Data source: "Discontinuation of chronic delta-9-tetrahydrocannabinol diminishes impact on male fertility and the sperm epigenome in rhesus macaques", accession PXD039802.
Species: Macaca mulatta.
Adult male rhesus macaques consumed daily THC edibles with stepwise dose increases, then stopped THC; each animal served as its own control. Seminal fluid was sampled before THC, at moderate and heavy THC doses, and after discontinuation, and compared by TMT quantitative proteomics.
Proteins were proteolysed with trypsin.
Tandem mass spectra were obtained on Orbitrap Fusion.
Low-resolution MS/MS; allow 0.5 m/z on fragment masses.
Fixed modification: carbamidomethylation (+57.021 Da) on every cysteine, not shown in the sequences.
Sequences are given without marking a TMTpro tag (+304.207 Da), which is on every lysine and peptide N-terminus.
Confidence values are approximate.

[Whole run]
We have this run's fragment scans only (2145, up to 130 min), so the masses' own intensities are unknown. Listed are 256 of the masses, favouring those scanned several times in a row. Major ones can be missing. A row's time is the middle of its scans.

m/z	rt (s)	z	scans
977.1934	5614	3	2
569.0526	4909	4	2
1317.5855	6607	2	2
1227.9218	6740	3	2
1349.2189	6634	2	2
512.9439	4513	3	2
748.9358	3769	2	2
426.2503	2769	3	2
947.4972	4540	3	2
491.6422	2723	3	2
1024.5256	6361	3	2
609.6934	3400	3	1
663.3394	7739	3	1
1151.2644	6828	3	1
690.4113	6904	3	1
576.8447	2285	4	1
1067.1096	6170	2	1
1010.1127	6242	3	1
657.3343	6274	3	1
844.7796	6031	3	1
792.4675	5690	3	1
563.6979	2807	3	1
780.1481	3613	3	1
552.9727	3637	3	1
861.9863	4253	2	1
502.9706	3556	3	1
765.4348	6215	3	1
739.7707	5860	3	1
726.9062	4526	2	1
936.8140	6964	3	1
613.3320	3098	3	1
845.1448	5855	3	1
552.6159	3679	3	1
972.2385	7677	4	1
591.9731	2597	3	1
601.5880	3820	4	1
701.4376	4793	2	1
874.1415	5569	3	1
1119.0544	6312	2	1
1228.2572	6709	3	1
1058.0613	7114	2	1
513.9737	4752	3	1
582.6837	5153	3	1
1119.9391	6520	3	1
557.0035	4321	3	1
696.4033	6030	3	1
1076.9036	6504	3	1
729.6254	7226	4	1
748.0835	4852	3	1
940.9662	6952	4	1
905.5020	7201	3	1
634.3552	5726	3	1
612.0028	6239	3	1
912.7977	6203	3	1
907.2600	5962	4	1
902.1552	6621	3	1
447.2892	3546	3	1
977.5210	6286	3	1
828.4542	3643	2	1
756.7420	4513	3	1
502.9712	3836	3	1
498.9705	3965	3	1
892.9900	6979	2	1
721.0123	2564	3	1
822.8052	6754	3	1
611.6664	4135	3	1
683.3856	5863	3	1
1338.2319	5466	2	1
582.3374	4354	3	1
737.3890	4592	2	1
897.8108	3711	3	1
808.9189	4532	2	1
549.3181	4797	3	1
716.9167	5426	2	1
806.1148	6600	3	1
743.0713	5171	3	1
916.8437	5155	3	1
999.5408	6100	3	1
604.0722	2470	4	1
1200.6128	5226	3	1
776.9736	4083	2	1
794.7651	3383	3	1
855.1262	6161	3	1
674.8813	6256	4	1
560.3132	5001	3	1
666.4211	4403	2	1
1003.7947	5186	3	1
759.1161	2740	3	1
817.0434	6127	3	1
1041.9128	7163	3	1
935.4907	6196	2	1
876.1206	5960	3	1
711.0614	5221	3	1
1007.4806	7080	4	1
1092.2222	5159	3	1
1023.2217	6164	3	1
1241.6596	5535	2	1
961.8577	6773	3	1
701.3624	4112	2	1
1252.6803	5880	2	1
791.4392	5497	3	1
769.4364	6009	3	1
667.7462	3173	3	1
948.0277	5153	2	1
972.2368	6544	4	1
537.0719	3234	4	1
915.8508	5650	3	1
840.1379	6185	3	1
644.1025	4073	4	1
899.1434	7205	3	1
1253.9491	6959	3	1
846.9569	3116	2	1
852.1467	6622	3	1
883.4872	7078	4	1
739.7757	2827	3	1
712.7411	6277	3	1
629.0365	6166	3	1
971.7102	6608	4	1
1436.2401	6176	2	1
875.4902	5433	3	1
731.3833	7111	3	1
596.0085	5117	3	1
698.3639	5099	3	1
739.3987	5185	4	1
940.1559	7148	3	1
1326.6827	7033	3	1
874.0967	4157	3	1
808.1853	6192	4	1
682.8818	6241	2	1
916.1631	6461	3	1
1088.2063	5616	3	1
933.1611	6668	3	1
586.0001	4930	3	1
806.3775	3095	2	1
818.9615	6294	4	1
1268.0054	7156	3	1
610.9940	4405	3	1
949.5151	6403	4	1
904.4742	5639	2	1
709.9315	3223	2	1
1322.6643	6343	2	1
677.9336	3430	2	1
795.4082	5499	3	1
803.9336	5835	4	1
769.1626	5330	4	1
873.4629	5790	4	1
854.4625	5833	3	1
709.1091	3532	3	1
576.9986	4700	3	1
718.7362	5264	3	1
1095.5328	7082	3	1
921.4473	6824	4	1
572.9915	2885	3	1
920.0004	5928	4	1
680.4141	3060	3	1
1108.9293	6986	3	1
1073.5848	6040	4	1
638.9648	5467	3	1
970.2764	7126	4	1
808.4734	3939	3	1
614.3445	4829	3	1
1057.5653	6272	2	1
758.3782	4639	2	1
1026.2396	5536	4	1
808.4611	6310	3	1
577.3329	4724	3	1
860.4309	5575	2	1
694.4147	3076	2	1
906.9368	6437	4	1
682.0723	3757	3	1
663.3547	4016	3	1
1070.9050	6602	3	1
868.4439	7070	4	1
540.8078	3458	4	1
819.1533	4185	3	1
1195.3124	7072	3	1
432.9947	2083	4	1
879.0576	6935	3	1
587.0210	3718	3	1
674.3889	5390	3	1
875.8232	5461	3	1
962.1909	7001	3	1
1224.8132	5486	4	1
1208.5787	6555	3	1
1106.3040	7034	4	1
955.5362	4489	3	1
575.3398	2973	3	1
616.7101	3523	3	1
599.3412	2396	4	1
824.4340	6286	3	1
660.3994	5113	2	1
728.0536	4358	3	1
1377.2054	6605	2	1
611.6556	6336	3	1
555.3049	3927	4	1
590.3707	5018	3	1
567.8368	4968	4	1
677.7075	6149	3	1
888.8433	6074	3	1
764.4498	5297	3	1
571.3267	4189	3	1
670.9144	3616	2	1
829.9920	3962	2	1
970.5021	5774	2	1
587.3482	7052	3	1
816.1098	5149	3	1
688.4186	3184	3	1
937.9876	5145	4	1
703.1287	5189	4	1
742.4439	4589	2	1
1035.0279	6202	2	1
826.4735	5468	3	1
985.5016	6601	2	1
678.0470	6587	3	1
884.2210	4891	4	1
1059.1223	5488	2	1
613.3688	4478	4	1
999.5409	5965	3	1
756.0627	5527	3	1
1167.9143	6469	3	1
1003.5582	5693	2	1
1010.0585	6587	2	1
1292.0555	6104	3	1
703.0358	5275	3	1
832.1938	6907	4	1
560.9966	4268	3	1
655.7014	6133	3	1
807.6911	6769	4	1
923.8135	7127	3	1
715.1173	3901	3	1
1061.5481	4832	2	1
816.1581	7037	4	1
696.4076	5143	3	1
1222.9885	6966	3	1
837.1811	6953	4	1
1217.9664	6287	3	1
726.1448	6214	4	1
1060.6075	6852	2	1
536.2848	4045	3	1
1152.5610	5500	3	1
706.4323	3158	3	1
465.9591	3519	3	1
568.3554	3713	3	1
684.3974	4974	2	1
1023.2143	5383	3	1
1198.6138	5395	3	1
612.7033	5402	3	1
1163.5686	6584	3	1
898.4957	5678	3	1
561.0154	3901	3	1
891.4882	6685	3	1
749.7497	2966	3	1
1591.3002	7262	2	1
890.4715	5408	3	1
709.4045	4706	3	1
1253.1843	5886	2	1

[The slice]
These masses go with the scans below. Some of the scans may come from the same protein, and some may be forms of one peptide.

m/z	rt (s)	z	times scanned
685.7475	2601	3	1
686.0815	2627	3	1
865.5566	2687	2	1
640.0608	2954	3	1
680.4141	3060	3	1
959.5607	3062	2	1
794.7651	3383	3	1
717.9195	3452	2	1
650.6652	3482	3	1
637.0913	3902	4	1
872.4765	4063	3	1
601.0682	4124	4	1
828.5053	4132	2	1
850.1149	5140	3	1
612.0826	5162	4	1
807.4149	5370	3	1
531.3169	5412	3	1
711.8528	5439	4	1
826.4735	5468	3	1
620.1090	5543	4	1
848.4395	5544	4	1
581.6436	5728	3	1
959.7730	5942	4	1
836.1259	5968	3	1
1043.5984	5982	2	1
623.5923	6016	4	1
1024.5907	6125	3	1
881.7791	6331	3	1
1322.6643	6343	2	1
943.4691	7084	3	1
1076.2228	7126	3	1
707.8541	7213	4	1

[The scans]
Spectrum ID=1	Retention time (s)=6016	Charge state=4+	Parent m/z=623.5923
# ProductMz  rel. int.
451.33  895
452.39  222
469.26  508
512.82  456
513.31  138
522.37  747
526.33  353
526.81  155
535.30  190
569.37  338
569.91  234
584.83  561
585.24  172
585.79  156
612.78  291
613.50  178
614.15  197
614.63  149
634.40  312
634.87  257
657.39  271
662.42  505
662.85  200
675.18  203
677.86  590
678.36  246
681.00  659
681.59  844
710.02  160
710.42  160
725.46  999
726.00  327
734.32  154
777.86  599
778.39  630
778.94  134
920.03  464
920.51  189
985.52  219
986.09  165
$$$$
Fragment ions:
y1	451.33
y2	522.37
y4	710.42
y7++	512.82
y8++	569.37
y9++	612.78
y10++	662.42
b9++	634.40
b10++	677.86
b11++	734.32
b12++	778.39
b15++	920.03
b16++	985.52
b11-H2O++	725.46
y1 isotope	452.39
Plausible peptides:
1. DQGSFTEVVSISNLGMAK - very likely

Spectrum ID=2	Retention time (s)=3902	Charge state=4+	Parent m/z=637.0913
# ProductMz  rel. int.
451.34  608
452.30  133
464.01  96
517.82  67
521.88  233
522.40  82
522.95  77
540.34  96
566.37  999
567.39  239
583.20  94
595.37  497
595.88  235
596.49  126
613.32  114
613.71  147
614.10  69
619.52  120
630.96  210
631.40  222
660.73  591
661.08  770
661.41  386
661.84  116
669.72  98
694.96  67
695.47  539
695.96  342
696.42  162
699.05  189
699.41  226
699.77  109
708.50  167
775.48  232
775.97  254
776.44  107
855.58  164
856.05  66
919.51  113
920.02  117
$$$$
Fragment ions:
y1	451.34
y2	566.37
y4	708.50
b4++	521.88
b5++	595.37
b6++	630.96
b7++	695.47
b8++	775.48
b9++	855.58
b10++	919.51
y1 isotope	452.30
y2 isotope	567.39
Plausible peptides:
1. YKAAFAECCQAADK - near certain

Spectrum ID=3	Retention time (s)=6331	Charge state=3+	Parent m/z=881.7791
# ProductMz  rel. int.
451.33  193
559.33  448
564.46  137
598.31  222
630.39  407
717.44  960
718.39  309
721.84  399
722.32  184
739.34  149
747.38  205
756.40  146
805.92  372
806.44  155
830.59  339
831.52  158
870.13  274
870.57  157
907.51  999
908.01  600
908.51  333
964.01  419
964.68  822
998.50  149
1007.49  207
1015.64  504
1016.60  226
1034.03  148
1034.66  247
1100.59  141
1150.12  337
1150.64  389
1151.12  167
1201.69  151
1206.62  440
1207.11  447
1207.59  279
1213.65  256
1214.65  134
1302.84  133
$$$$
Fragment ions:
y5	559.33
y6	630.39
y7	717.44
y8	830.59
y9++	451.33
y10	1015.64
y12	1201.69
y13	1302.84
b4	739.34
b8	1100.59
b9	1213.65
b11++	721.84
b15++	907.51
b16++	964.01
b17++	1007.49
b20++	1150.12
b21++	1206.62
b12-H2O++	756.40
b13-H2O++	805.92
b18-H2O++	1034.03
b17-H2O++ or y10-NH3	998.50
y7 isotope	718.39
y8 isotope	831.52
y10 isotope	1016.60
b9 isotope	1214.65
Plausible peptides:
1. TMMACGGSIQTSVNALSADVLGR - near certain

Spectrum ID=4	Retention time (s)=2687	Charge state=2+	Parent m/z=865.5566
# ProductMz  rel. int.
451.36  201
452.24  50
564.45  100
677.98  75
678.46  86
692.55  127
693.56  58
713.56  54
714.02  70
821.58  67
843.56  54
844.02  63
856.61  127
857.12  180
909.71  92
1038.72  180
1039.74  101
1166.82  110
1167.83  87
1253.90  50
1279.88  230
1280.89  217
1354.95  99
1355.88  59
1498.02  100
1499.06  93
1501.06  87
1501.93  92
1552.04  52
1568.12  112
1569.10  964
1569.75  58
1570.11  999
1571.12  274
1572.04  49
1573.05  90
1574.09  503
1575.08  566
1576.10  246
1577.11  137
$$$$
Fragment ions:
y1	451.36
y2	564.45
y3	692.55
y4	821.58
y5	1253.90
y6	1354.95
y6++	677.98
b3	909.71
b4	1038.72
b5	1166.82
b6	1279.88
parent-H2O++	856.61
y1 isotope	452.24
y3 isotope	693.56
b4 isotope	1039.74
b5 isotope	1167.83
b6 isotope	1280.89
y6 isotope	1355.88
Plausible peptides:
1. ATKEQLK - near certain

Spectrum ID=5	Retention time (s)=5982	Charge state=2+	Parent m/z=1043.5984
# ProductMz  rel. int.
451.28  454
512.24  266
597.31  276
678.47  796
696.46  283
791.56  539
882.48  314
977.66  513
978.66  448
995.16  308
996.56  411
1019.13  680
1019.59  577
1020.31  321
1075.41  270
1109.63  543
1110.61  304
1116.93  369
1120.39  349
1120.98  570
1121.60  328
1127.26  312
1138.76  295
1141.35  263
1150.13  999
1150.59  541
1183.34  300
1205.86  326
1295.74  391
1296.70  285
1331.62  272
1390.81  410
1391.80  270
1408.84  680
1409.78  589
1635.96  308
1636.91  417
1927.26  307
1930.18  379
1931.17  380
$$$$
Fragment ions:
y1	451.28
y4	678.47
y5	791.56
y6	977.66
y10	1390.81
b2	597.31
b3	696.46
b5	882.48
b6	996.56
b7	1109.63
b8	1295.74
b9	1408.84
b12	1635.96
b7 isotope	1110.61
b8 isotope	1296.70
b9 isotope	1409.78
Plausible peptides:
1. EYVGENIWLGGIK - near certain

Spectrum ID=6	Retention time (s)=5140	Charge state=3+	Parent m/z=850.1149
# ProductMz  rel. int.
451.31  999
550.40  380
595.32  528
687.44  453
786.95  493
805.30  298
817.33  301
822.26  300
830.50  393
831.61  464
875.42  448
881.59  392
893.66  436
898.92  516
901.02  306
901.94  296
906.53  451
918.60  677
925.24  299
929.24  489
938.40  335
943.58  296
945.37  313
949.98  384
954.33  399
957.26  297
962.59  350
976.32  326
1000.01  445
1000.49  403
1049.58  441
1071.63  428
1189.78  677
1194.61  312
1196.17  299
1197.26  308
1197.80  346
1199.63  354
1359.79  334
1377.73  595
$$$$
Fragment ions:
y1	451.31
y2	550.40
y3	687.44
y7	1189.78
y7++	595.32
b4	830.50
b5	943.58
b6	1071.63
b7	1199.63
b13++	1000.01
Plausible peptides:
1. FSQYLQQCPFEEHVK - near certain

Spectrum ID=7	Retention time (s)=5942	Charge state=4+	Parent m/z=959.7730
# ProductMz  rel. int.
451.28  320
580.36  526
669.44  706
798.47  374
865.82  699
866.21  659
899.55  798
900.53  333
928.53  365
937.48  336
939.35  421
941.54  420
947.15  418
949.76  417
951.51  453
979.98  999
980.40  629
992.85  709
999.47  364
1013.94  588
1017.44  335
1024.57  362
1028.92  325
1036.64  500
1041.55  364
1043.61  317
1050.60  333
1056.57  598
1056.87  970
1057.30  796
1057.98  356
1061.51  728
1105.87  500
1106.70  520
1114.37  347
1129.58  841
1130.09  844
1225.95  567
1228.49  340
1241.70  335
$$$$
Fragment ions:
y1	451.28
y3	669.44
y4	798.47
y5	899.55
y8	1241.70
y13++	1061.51
y5 isotope	900.53
Plausible peptides:
1. SQYLQQCPFEEHVKLVNEVTEFAK - very likely

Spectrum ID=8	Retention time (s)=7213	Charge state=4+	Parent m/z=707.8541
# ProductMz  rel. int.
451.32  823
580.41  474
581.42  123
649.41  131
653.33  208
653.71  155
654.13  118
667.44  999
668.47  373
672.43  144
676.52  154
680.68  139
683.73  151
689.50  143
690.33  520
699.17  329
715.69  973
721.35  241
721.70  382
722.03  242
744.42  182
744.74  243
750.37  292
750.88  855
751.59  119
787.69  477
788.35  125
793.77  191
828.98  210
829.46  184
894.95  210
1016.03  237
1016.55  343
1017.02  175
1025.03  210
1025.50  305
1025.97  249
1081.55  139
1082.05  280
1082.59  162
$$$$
Fragment ions:
y1	451.32
y2	580.41
y3	667.44
b12++	828.98
b15++	1025.03
b16++	1081.55
y3-H2O	649.41
b4-H2O	690.33
b15-H2O++	1016.03
y2 isotope	581.42
y3 isotope	668.47
Plausible peptides:
1. AFNAETFTFHADMCTLSEK - very likely

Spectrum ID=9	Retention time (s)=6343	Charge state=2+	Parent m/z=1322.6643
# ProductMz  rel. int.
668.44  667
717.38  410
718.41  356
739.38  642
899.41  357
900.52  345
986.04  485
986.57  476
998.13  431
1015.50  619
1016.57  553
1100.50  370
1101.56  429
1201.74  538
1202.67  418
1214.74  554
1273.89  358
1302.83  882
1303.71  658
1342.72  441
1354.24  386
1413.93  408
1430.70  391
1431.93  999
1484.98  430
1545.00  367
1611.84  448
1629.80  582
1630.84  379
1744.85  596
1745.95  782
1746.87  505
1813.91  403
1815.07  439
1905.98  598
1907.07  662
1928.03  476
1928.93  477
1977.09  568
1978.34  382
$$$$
Against scan 3, this peptide measures about 1.00 Da heavier. The peaks in common include that scan's b4, b8, y7, y10, y12 and y13.
Fragment ions:
y7	717.38
y10	1015.50
y12	1201.74
y13	1302.83
y14	1431.93
y15	1545.00
y18	1745.95
y19	1905.98
y20	1977.09
b3	668.44
b4	739.38
b5	899.41
b8	1100.50
b10	1342.72
b13	1629.80
b16	1928.03
b13-H2O	1611.84
y12 isotope	1202.67
y13 isotope	1303.71
b13 isotope	1630.84
y18 isotope	1746.87
y19 isotope	1907.07
b16 isotope	1928.93
Plausible peptides:
1. TMMACGGSIQ[+0.9840]TSVNALSADVLGR - toss-up

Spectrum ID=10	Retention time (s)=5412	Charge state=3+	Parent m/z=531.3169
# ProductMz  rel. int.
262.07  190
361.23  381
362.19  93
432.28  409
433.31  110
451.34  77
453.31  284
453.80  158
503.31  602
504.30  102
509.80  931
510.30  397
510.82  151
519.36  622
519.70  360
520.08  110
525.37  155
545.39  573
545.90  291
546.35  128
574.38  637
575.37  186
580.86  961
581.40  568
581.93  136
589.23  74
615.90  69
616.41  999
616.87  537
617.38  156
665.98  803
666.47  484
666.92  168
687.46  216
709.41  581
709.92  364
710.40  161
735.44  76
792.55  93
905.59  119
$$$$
Fragment ions:
y2	262.07
y3	361.23
y4	432.28
y5	503.31
y6	574.38
y7	687.46
b4	735.44
b5	792.55
b6	905.59
b6++	453.31
b7++	509.80
b8++	545.39
b9++	580.86
b10++	616.41
b11++	665.98
b12++	709.41
parent-H2O+++	525.37
y3 isotope	362.19
y4 isotope	433.31
y5 isotope	504.30
y6 isotope	575.37
Plausible peptides:
1. ETSIGILAAAVSR - near certain

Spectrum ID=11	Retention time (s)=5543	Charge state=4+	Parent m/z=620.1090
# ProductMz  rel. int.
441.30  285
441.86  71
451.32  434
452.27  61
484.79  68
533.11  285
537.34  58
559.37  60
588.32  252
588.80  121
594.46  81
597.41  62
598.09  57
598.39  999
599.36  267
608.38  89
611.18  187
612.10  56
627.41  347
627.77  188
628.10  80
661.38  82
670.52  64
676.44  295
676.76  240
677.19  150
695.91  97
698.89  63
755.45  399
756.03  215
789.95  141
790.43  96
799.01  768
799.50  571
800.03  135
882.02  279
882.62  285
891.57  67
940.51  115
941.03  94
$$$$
Fragment ions:
y1	451.32
y5++	441.30
y6++	484.79
b9++	698.89
b10++	755.45
b11++	799.01
b13+++	594.46
b14+++	627.41
b11-H2O++	789.95
b13-H2O++	882.02
y2 or b2	598.39
y14++ or b14++	940.51
y1 isotope	452.27
Plausible peptides:
1. HRLEDIEQALSPSVFK - near certain

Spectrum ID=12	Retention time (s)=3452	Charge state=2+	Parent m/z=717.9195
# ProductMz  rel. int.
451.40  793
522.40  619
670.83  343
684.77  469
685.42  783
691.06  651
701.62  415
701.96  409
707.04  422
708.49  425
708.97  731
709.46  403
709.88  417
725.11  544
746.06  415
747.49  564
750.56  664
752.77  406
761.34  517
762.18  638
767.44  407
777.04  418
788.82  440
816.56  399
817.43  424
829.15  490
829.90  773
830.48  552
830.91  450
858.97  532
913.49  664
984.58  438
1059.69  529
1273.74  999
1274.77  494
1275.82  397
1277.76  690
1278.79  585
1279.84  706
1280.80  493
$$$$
Fragment ions:
y1	451.40
y2	522.40
y3	685.42
y6	1059.69
b4	750.56
b5	913.49
b6	984.58
parent-H2O++	708.97
Plausible peptides:
1. ATCLYAK - very likely

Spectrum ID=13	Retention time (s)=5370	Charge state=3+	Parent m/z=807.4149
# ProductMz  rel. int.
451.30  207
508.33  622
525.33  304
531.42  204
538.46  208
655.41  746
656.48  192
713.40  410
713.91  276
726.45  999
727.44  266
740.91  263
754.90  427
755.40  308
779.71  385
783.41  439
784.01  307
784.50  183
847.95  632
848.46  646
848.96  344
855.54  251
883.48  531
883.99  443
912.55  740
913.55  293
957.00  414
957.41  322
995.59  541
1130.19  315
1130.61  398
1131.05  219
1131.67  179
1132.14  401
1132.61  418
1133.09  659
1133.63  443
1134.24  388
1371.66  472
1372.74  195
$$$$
Fragment ions:
y1	451.30
y2	508.33
y3	655.41
y4	726.45
y5	855.54
y6	912.55
y7++	525.33
y10++	713.40
b2	531.42
b5	995.59
b8	1371.66
b9++	754.90
b10++	783.41
b11++	847.95
b12++	883.48
b13++	957.00
y3 isotope	656.48
y4 isotope	727.44
y6 isotope	913.55
b8 isotope	1372.74
Plausible peptides:
1. LIYWDCTDHGEAFGK - near certain

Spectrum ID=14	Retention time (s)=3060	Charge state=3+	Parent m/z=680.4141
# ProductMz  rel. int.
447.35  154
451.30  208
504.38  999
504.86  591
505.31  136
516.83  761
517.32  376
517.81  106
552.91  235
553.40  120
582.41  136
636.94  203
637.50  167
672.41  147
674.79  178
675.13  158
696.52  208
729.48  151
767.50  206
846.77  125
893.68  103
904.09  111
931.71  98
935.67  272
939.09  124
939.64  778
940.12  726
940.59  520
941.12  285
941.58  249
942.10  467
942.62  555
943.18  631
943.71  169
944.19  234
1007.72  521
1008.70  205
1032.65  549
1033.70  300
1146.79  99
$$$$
Fragment ions:
y1	451.30
y2	582.41
y3	696.52
y4	767.50
y6	935.67
y7	1032.65
y7++	516.83
y8	1146.79
b3	893.68
b3++	447.35
b4	1007.72
b4++	504.38
b5++	552.91
b7++	636.94
b8++	672.41
b9++	729.48
parent-H2O+++	674.79
b4 isotope	1008.70
y7 isotope	1033.70
Plausible peptides:
1. GKVNPPAANMK - near certain

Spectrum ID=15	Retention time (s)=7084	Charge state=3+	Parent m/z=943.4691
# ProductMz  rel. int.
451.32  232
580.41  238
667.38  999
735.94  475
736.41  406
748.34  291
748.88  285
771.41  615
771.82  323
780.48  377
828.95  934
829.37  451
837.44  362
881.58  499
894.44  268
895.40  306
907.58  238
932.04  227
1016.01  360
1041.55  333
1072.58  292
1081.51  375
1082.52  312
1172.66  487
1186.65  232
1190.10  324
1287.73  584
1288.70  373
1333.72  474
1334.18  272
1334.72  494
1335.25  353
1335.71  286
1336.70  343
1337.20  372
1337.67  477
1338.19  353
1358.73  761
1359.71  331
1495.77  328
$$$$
The same neutral mass as scan 8, at another charge, but 2 min earlier. Recurring here: that scan's b12++, b16++, y1 and y2.
Fragment ions:
y1	451.32
y2	580.41
y4	780.48
y5	881.58
y6	1041.55
y7	1172.66
y8	1287.73
y9	1358.73
y10	1495.77
y10++	748.34
b5	837.44
b8	1186.65
b9	1333.72
b10++	735.94
b11++	771.41
b12++	828.95
b13++	894.44
b16++	1081.51
b15-H2O++	1016.01
b16-H2O++	1072.58
y3 or b9++	667.38
y8 isotope	1288.70
y9 isotope	1359.71
Plausible peptides:
1. AFNAETFTFHADMCTLSEK - near certain

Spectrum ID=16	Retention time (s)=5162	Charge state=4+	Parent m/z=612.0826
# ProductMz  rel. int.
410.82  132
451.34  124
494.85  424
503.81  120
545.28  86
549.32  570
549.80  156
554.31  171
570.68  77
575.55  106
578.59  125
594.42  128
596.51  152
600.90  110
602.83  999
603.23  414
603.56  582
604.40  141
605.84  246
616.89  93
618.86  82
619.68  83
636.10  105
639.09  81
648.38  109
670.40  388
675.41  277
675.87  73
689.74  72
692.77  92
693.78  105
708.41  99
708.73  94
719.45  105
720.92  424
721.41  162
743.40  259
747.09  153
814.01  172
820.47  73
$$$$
Fragment ions: no ion series assigned
Plausible peptides: unknown

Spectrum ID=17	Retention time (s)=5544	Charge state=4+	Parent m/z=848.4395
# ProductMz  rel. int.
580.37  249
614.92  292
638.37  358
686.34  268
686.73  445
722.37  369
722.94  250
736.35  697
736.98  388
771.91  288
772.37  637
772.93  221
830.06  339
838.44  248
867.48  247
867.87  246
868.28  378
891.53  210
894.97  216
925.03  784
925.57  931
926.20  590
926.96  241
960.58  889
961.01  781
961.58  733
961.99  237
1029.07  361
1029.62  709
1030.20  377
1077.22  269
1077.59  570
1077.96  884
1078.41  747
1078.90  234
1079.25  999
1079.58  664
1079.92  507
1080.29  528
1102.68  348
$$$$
Relative to scan 15, the neutral mass is about 562.34 Da heavier. Shared peaks include scan 15's b10++ and y2. Shifted by that mass, divided by the ion's charge: scan 15's y10++ to 1029.07 (y12++ here).
Fragment ions:
y2	580.37
y5++	614.92
y9++	867.48
y10++	925.03
y11++	960.58
y12++	1029.07
y13++	1102.68
b3	638.37
b5	838.44
b10++	736.35
b11++	772.37
b13++ or y17+++	894.97
Plausible peptides:
1. AFN[+0.9840]AETFTFHADMCTLSEKEK - very likely

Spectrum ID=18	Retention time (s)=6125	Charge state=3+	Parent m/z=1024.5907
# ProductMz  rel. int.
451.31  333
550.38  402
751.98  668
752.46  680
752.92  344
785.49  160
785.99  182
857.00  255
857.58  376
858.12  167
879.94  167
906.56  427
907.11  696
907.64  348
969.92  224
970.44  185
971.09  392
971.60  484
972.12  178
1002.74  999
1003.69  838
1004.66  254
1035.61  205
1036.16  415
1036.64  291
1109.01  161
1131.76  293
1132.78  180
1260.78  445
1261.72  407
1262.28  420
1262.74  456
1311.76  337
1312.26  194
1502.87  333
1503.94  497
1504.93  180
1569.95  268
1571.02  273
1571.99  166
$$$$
Fragment ions:
y1	451.31
y2	550.38
y6	1002.74
y7	1131.76
y8	1260.78
y11	1569.95
y11++	785.49
b7	1502.87
b7++	751.98
b9++	857.00
b10++	906.56
b11++	971.09
b12++	1035.61
y7 isotope	1132.78
y11 isotope	1571.02
Plausible peptides:
1. KVFDEFQPLVEEPQNLVK - very likely

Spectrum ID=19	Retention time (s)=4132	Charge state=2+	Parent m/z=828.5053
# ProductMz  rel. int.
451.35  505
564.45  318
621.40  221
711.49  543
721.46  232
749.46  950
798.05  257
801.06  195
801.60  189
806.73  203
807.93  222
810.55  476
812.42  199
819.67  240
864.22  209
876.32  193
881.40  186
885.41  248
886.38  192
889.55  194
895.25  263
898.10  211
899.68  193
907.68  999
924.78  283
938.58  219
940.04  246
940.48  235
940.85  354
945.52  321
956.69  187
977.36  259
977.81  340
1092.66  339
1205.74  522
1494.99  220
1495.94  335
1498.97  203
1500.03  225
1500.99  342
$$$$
Fragment ions:
y1	451.35
y2	564.45
y3	711.49
y4	810.55
y5	907.68
b3	621.40
b4	749.46
b6	945.52
b7	1092.66
b8	1205.74
a4	721.46
parent-H2O++	819.67
Plausible peptides:
1. STQQPVFLK - near certain

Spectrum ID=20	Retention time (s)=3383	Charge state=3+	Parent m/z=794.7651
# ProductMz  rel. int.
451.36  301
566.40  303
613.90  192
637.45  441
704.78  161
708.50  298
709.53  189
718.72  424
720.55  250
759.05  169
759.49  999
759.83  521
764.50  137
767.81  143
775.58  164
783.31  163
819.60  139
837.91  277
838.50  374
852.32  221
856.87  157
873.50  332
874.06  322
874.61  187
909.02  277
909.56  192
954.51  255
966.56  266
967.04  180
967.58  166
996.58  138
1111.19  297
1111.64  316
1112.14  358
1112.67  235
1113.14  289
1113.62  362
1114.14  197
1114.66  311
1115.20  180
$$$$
Relative to scan 2, this peptide measures about 163.06 Da lighter. Shared peaks include scan 2's y1, y2 and y4. Shifted by that mass, divided by the ion's charge: scan 2's b7++ to 613.90 (b6++ here), b10++ to 837.91 (b9++ here).
Fragment ions:
y1	451.36
y2	566.40
y3	637.45
y4	708.50
y6	996.58
b6++	613.90
b9++	837.91
b10++	873.50
b11++	909.02
b12++	966.56
y5-NH3	819.60
Plausible peptides:
1. KAAFAECCQAADK - near certain

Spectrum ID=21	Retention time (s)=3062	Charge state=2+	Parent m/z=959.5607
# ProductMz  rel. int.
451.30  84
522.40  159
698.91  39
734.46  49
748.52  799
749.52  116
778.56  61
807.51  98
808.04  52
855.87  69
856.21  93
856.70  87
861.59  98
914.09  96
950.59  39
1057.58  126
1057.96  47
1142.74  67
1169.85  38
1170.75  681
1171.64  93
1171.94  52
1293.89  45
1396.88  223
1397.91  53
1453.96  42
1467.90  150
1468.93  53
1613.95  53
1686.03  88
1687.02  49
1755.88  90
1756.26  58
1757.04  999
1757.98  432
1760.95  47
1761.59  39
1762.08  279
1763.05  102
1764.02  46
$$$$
Fragment ions:
y1	451.30
y2	522.40
y4	748.52
y5	861.59
y6	1293.89
y7	1453.96
b3	1057.58
b4	1170.75
b6	1396.88
b6++	698.91
b7	1467.90
b7++	734.46
a4	1142.74
parent-H2O++	950.59
y4 isotope	749.52
b4 isotope	1171.64
b6 isotope	1397.91
b7 isotope	1468.93
Plausible peptides:
1. CCKLPEAK - near certain

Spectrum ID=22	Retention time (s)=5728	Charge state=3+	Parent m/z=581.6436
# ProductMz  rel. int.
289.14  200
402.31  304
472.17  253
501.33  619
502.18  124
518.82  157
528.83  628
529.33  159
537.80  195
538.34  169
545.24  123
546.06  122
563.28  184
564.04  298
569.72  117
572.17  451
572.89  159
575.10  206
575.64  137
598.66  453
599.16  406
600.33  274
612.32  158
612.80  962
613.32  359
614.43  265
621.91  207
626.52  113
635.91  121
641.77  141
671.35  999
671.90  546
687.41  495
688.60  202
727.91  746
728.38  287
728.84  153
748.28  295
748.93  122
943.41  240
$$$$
Fragment ions:
y2	289.14
y3	402.31
y4	501.33
y6	687.41
b5	943.41
b6++	528.83
b7++	572.17
b8++	621.91
b9++	671.35
b10++	727.91
b7-H2O++	563.28
b8-H2O++	612.80
parent-H2O+++	575.64
y4 isotope	502.18
y6 isotope	688.60
Plausible peptides:
1. CAEDYLSVVLNR - very likely

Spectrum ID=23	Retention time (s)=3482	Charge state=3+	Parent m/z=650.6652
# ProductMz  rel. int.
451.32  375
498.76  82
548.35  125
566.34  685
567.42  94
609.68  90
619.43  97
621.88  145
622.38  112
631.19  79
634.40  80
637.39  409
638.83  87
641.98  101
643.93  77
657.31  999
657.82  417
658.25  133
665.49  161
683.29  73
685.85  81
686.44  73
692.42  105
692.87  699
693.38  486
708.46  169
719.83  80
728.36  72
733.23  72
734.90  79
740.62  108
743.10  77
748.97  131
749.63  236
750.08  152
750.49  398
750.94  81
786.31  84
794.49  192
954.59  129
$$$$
Compared with scan 20, the neutral mass is about 432.30 Da lighter. Shared peaks include that scan's y1, y2, y3 and y4. Shifted by that mass, divided by the ion's charge: scan 20's b9++ to 621.88 (b8++ here), b10++ to 657.31 (b9++ here), b11++ to 692.87 (b10++ here), b12++ to 750.49 (b11++ here).
Fragment ions:
y1	451.32
y2	566.34
y3	637.39
y4	708.46
y6++	498.76
b4	665.49
b5	794.49
b6	954.59
b8++	621.88
b9++	657.31
b10++	692.87
b11++	750.49
y2-H2O	548.35
y3-H2O	619.43
y8-H2O++	634.40
y2 isotope	567.42
Plausible peptides:
1. AAFAECCQAADK - near certain

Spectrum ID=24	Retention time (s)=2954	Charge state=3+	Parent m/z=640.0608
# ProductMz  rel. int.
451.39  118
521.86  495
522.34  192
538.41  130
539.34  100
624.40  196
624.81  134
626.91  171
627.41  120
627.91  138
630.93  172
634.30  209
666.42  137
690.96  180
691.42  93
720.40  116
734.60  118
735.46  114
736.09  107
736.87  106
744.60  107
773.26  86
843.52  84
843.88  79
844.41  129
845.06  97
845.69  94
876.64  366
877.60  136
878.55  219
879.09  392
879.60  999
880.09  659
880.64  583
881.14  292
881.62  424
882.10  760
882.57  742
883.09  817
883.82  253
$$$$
Fragment ions:
y1	451.39
y2	538.41
y3	666.42
y5	876.64
y7++	720.40
b4++	521.86
b6++	626.91
b7++	690.96
b8++	734.60
parent-H2O+++	634.30
y5 isotope	877.60
Plausible peptides:
1. SSMKPIQSK - very likely

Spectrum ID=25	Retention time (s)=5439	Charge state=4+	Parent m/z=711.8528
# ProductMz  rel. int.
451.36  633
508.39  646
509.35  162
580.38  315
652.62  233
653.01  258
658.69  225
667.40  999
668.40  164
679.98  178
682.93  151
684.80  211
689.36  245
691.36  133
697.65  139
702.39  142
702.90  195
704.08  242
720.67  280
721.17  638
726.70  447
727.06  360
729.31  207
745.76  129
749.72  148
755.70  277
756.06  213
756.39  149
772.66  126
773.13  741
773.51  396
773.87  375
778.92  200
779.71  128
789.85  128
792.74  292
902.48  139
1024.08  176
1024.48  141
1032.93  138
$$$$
Compared with scan 8, the neutral mass is about 15.99 Da heavier. Shared peaks include scan 8's y1, y2 and y3. Shifted by that mass, divided by the ion's charge: scan 8's b15++ to 1032.93.
Fragment ions:
y1	451.36
y2	580.38
y3	667.40
y8++	652.62
y10++	756.39
b13++	902.48
b15++	1032.93
b4-NH3	691.36
b10-H2O++	727.06
b15-H2O++	1024.08
y3 isotope	668.40
Plausible peptides:
1. AFNAETFTFHADM[+15.9949]CTLSEK - very likely

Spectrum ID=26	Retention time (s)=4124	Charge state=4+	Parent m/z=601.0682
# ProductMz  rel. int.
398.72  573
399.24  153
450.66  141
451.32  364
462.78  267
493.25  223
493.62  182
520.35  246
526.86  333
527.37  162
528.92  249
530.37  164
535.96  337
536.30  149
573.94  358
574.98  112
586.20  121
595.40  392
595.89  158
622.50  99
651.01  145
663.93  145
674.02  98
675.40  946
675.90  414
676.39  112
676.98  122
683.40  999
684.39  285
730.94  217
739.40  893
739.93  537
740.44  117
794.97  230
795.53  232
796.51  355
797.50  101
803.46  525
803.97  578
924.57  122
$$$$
Compared with scan 6, the neutral mass is about 147.08 Da lighter. The peaks in common include that scan's y1 and y7++. Shifted by that mass: scan 6's b4 to 683.40 (b3 here), b5 to 796.51 (b4 here), b6 to 924.57 (b5 here).
Fragment ions:
y1	451.32
y7++	595.40
y8++	675.40
y9++	739.40
y9+++	493.62
y10++	803.46
y10+++	536.30
y11+++	573.94
b2	520.35
b3	683.40
b4	796.51
b5	924.57
b3 isotope	684.39
b4 isotope	797.50
Plausible peptides:
1. SQYLQQCPFEEHVK - near certain

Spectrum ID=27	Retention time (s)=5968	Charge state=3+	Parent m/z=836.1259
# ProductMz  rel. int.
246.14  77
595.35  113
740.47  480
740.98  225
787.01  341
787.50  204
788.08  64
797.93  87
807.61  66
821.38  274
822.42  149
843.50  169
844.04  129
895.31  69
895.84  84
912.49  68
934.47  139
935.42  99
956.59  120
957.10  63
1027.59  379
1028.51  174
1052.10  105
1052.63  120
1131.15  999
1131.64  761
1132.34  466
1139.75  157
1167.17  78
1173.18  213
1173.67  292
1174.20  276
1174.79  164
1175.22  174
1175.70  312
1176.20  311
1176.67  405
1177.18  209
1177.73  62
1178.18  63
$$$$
Fragment ions:
y2	246.14
y5	595.35
y7	821.38
y8	934.47
y10++	740.47
y11++	797.93
y15++	1052.10
b5	912.49
b6	1027.59
b8++	787.01
b9++	843.50
b11++	956.59
b14++	1131.15
y7 isotope	822.42
y8 isotope	935.42
b6 isotope	1028.51
Plausible peptides:
1. VMFTEDLKLPESFDAR - very likely

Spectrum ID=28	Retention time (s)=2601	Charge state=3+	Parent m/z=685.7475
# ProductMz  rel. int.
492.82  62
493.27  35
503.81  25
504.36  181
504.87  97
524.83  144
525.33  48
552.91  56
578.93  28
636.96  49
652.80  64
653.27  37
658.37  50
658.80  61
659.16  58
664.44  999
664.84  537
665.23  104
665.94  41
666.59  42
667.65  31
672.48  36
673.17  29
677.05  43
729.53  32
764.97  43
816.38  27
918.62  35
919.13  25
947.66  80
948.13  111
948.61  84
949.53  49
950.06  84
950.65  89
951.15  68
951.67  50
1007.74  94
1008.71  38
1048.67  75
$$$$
Relative to scan 14, this peptide measures about 16.00 Da heavier. Recurring here: that scan's b4, b4++, b5++, b7++, b8++ and b9++. Shifted by that mass, divided by the ion's charge: that scan's y7 to 1048.67, y7++ to 524.83.
Fragment ions:
y7	1048.67
y7++	524.83
b4	1007.74
b4++	504.36
b5++	552.91
b7++	636.96
b8++	672.48
b9++	729.53
b4 isotope	1008.71
Plausible peptides:
1. GKVNPPAANM[+15.9949]K - very likely

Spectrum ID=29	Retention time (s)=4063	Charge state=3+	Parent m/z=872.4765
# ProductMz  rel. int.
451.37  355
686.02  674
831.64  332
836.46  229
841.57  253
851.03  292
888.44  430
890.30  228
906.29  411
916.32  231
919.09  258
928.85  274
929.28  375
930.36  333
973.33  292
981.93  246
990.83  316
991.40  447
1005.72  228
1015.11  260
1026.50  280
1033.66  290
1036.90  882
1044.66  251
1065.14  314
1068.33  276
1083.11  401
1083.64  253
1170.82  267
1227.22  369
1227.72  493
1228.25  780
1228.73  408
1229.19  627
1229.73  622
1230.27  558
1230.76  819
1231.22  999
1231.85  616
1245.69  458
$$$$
Fragment ions:
y1	451.37
y5	1170.82
y7++	686.02
y11++	929.28
b4	888.44
b7	1245.69
b12++	1026.50
b13++	1083.11
Plausible peptides:
1. YMCENQDSISSKLK - near certain

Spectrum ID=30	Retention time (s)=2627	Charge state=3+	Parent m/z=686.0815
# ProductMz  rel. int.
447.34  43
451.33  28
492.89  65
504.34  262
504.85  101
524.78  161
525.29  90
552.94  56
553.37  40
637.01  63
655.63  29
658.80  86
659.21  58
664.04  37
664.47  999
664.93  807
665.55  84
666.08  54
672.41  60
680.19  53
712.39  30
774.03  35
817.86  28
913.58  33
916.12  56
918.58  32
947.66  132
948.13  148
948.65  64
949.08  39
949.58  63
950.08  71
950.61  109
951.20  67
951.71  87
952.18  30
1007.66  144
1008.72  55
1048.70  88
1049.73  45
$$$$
Fragment ions:
y1	451.33
y3	712.39
y7	1048.70
y7++	524.78
b4	1007.66
b4++	504.34
b5++	552.94
b7++	637.01
b8++	672.41
b4 isotope	1008.72
y7 isotope	1049.73
Plausible peptides:
1. GKVNPPAANM[+15.9949]K at M+1 - near certain

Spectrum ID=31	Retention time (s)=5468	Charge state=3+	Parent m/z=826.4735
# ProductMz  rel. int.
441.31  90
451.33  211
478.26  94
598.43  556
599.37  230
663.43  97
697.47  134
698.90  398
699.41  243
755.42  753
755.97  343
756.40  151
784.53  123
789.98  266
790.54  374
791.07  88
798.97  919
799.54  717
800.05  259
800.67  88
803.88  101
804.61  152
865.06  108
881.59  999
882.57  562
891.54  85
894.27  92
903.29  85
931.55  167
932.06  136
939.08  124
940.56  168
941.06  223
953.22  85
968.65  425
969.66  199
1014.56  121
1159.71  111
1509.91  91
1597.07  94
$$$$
The same neutral mass as scan 11, in a different charge state. The peaks in common include that scan's b9++, b10++, b11++, y1 and y5++.
Fragment ions:
y1	451.33
y3	697.47
y4	784.53
y5	881.59
y5++	441.31
y6	968.65
b5++	478.26
b8++	663.43
b9++	698.90
b10	1509.91
b10++	755.42
b11++	798.97
b11-H2O++	789.98
y2 or b2	598.43
b14-H2O++ or y14-H2O++	931.55
b14++ or y14++	940.56
y5 isotope	882.57
y6 isotope	969.66
Plausible peptides:
1. HRLEDIEQALSPSVFK - near certain

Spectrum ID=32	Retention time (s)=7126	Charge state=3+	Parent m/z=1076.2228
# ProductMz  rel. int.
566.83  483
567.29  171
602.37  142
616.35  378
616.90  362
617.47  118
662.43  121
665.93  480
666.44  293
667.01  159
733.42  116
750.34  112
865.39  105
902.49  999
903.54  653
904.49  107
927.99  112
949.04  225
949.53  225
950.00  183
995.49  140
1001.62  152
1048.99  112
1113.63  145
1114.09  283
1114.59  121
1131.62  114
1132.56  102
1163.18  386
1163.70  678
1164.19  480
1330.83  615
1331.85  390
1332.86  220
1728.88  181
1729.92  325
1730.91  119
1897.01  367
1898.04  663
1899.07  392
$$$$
Fragment ions:
y8	902.49
y9	1001.62
y15	1728.88
y15++	865.39
y17	1897.01
y17++	949.04
b3	662.43
b4	733.42
b7++	566.83
b8++	616.35
b9	1330.83
b9++	665.93
b11++	750.34
b14++	927.99
b16++	1048.99
b18++	1163.18
b17++ or y10-NH3	1113.63
y8 isotope	903.54
b9 isotope	1331.85
Plausible peptides:
1. LLMAHFDVVPAPEEGWEVPPFSGLER - very likely

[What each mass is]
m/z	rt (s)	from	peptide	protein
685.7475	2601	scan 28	GKVNPPAANM[+15.9949]K	GLIPR1L1
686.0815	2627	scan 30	GKVNPPAANM[+15.9949]K at M+1	GLIPR1L1
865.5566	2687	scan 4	ATKEQLK	ALB
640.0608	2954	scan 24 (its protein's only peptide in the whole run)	SSMKPIQSK	TXNDC2 (rests on one peptide)
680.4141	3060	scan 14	GKVNPPAANMK	GLIPR1L1
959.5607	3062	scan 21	CCKLPEAK	ALB
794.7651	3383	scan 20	KAAFAECCQAADK	ALB
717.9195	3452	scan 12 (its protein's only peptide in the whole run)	ATCLYAK	Lysosome-associated membrane glycoprotein 2 (F6TJH8) (rests on one peptide)
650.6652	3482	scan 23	AAFAECCQAADK	ALB
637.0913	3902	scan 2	YKAAFAECCQAADK	ALB
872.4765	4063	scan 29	YMCENQDSISSKLK	ALB
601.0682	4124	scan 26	SQYLQQCPFEEHVK	ALB
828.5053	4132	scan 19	STQQPVFLK	IGF2R
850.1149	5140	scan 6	FSQYLQQCPFEEHVK	ALB
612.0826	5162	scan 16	unassigned	-
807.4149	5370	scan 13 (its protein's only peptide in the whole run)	LIYWDCTDHGEAFGK	Binder of sperm protein homolog 1 (A0A5F8AV76) (rests on one peptide)
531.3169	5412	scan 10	ETSIGILAAAVSR	PM20D1
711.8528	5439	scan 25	AFNAETFTFHADM[+15.9949]CTLSEK	ALB
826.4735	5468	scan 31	HRLEDIEQALSPSVFK	SERPING1
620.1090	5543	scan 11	HRLEDIEQALSPSVFK	SERPING1
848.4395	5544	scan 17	AFN[+0.9840]AETFTFHADMCTLSEKEK	ALB
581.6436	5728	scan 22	CAEDYLSVVLNR	ALB
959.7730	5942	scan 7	SQYLQQCPFEEHVKLVNEVTEFAK	ALB
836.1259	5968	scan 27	VMFTEDLKLPESFDAR	CTSB
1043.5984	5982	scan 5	EYVGENIWLGGIK	GLIPR1L1
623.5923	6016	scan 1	DQGSFTEVVSISNLGMAK	IGF2R
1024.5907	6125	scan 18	KVFDEFQPLVEEPQNLVK	ALB
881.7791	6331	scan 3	TMMACGGSIQTSVNALSADVLGR	CCT7
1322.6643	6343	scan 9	TMMACGGSIQ[+0.9840]TSVNALSADVLGR (uncertain)	CCT7, if the peptide is right
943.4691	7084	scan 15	AFNAETFTFHADMCTLSEK	ALB
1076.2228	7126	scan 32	LLMAHFDVVPAPEEGWEVPPFSGLER	PM20D1
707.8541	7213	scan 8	AFNAETFTFHADMCTLSEK	ALB

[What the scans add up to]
- Scans 1 and 19: 2 peptides of Cation-independent mannose-6-phosphate receptor (IGF2R, F6RDI1). These scans cover residues 837-854 and 1336-1344 of its 2491 residues.
- Scans 2, 4, 6, 7, 8, 15, 17, 18, 20, 21, 22, 23, 25, 26 and 29: 13 peptides of Albumin (ALB, Q28522). These scans cover residues 43-67, 177-190, 279-292, 388-405, 453-460, 464-475, 517-537 and 555-561 of its 600 residues.
- Scans 5, 14, 28 and 30: 2 peptides of GLIPR1 like 1 (GLIPR1L1, F7BL97). These scans cover residues 44-54 and 92-104 of its 240 residues.
- Scans 10 and 32: 2 peptides of Peptidase M20 domain containing 1 (PM20D1, A0A5F7ZJ41). These scans cover residues 121-146 and 264-276 of its 528 residues.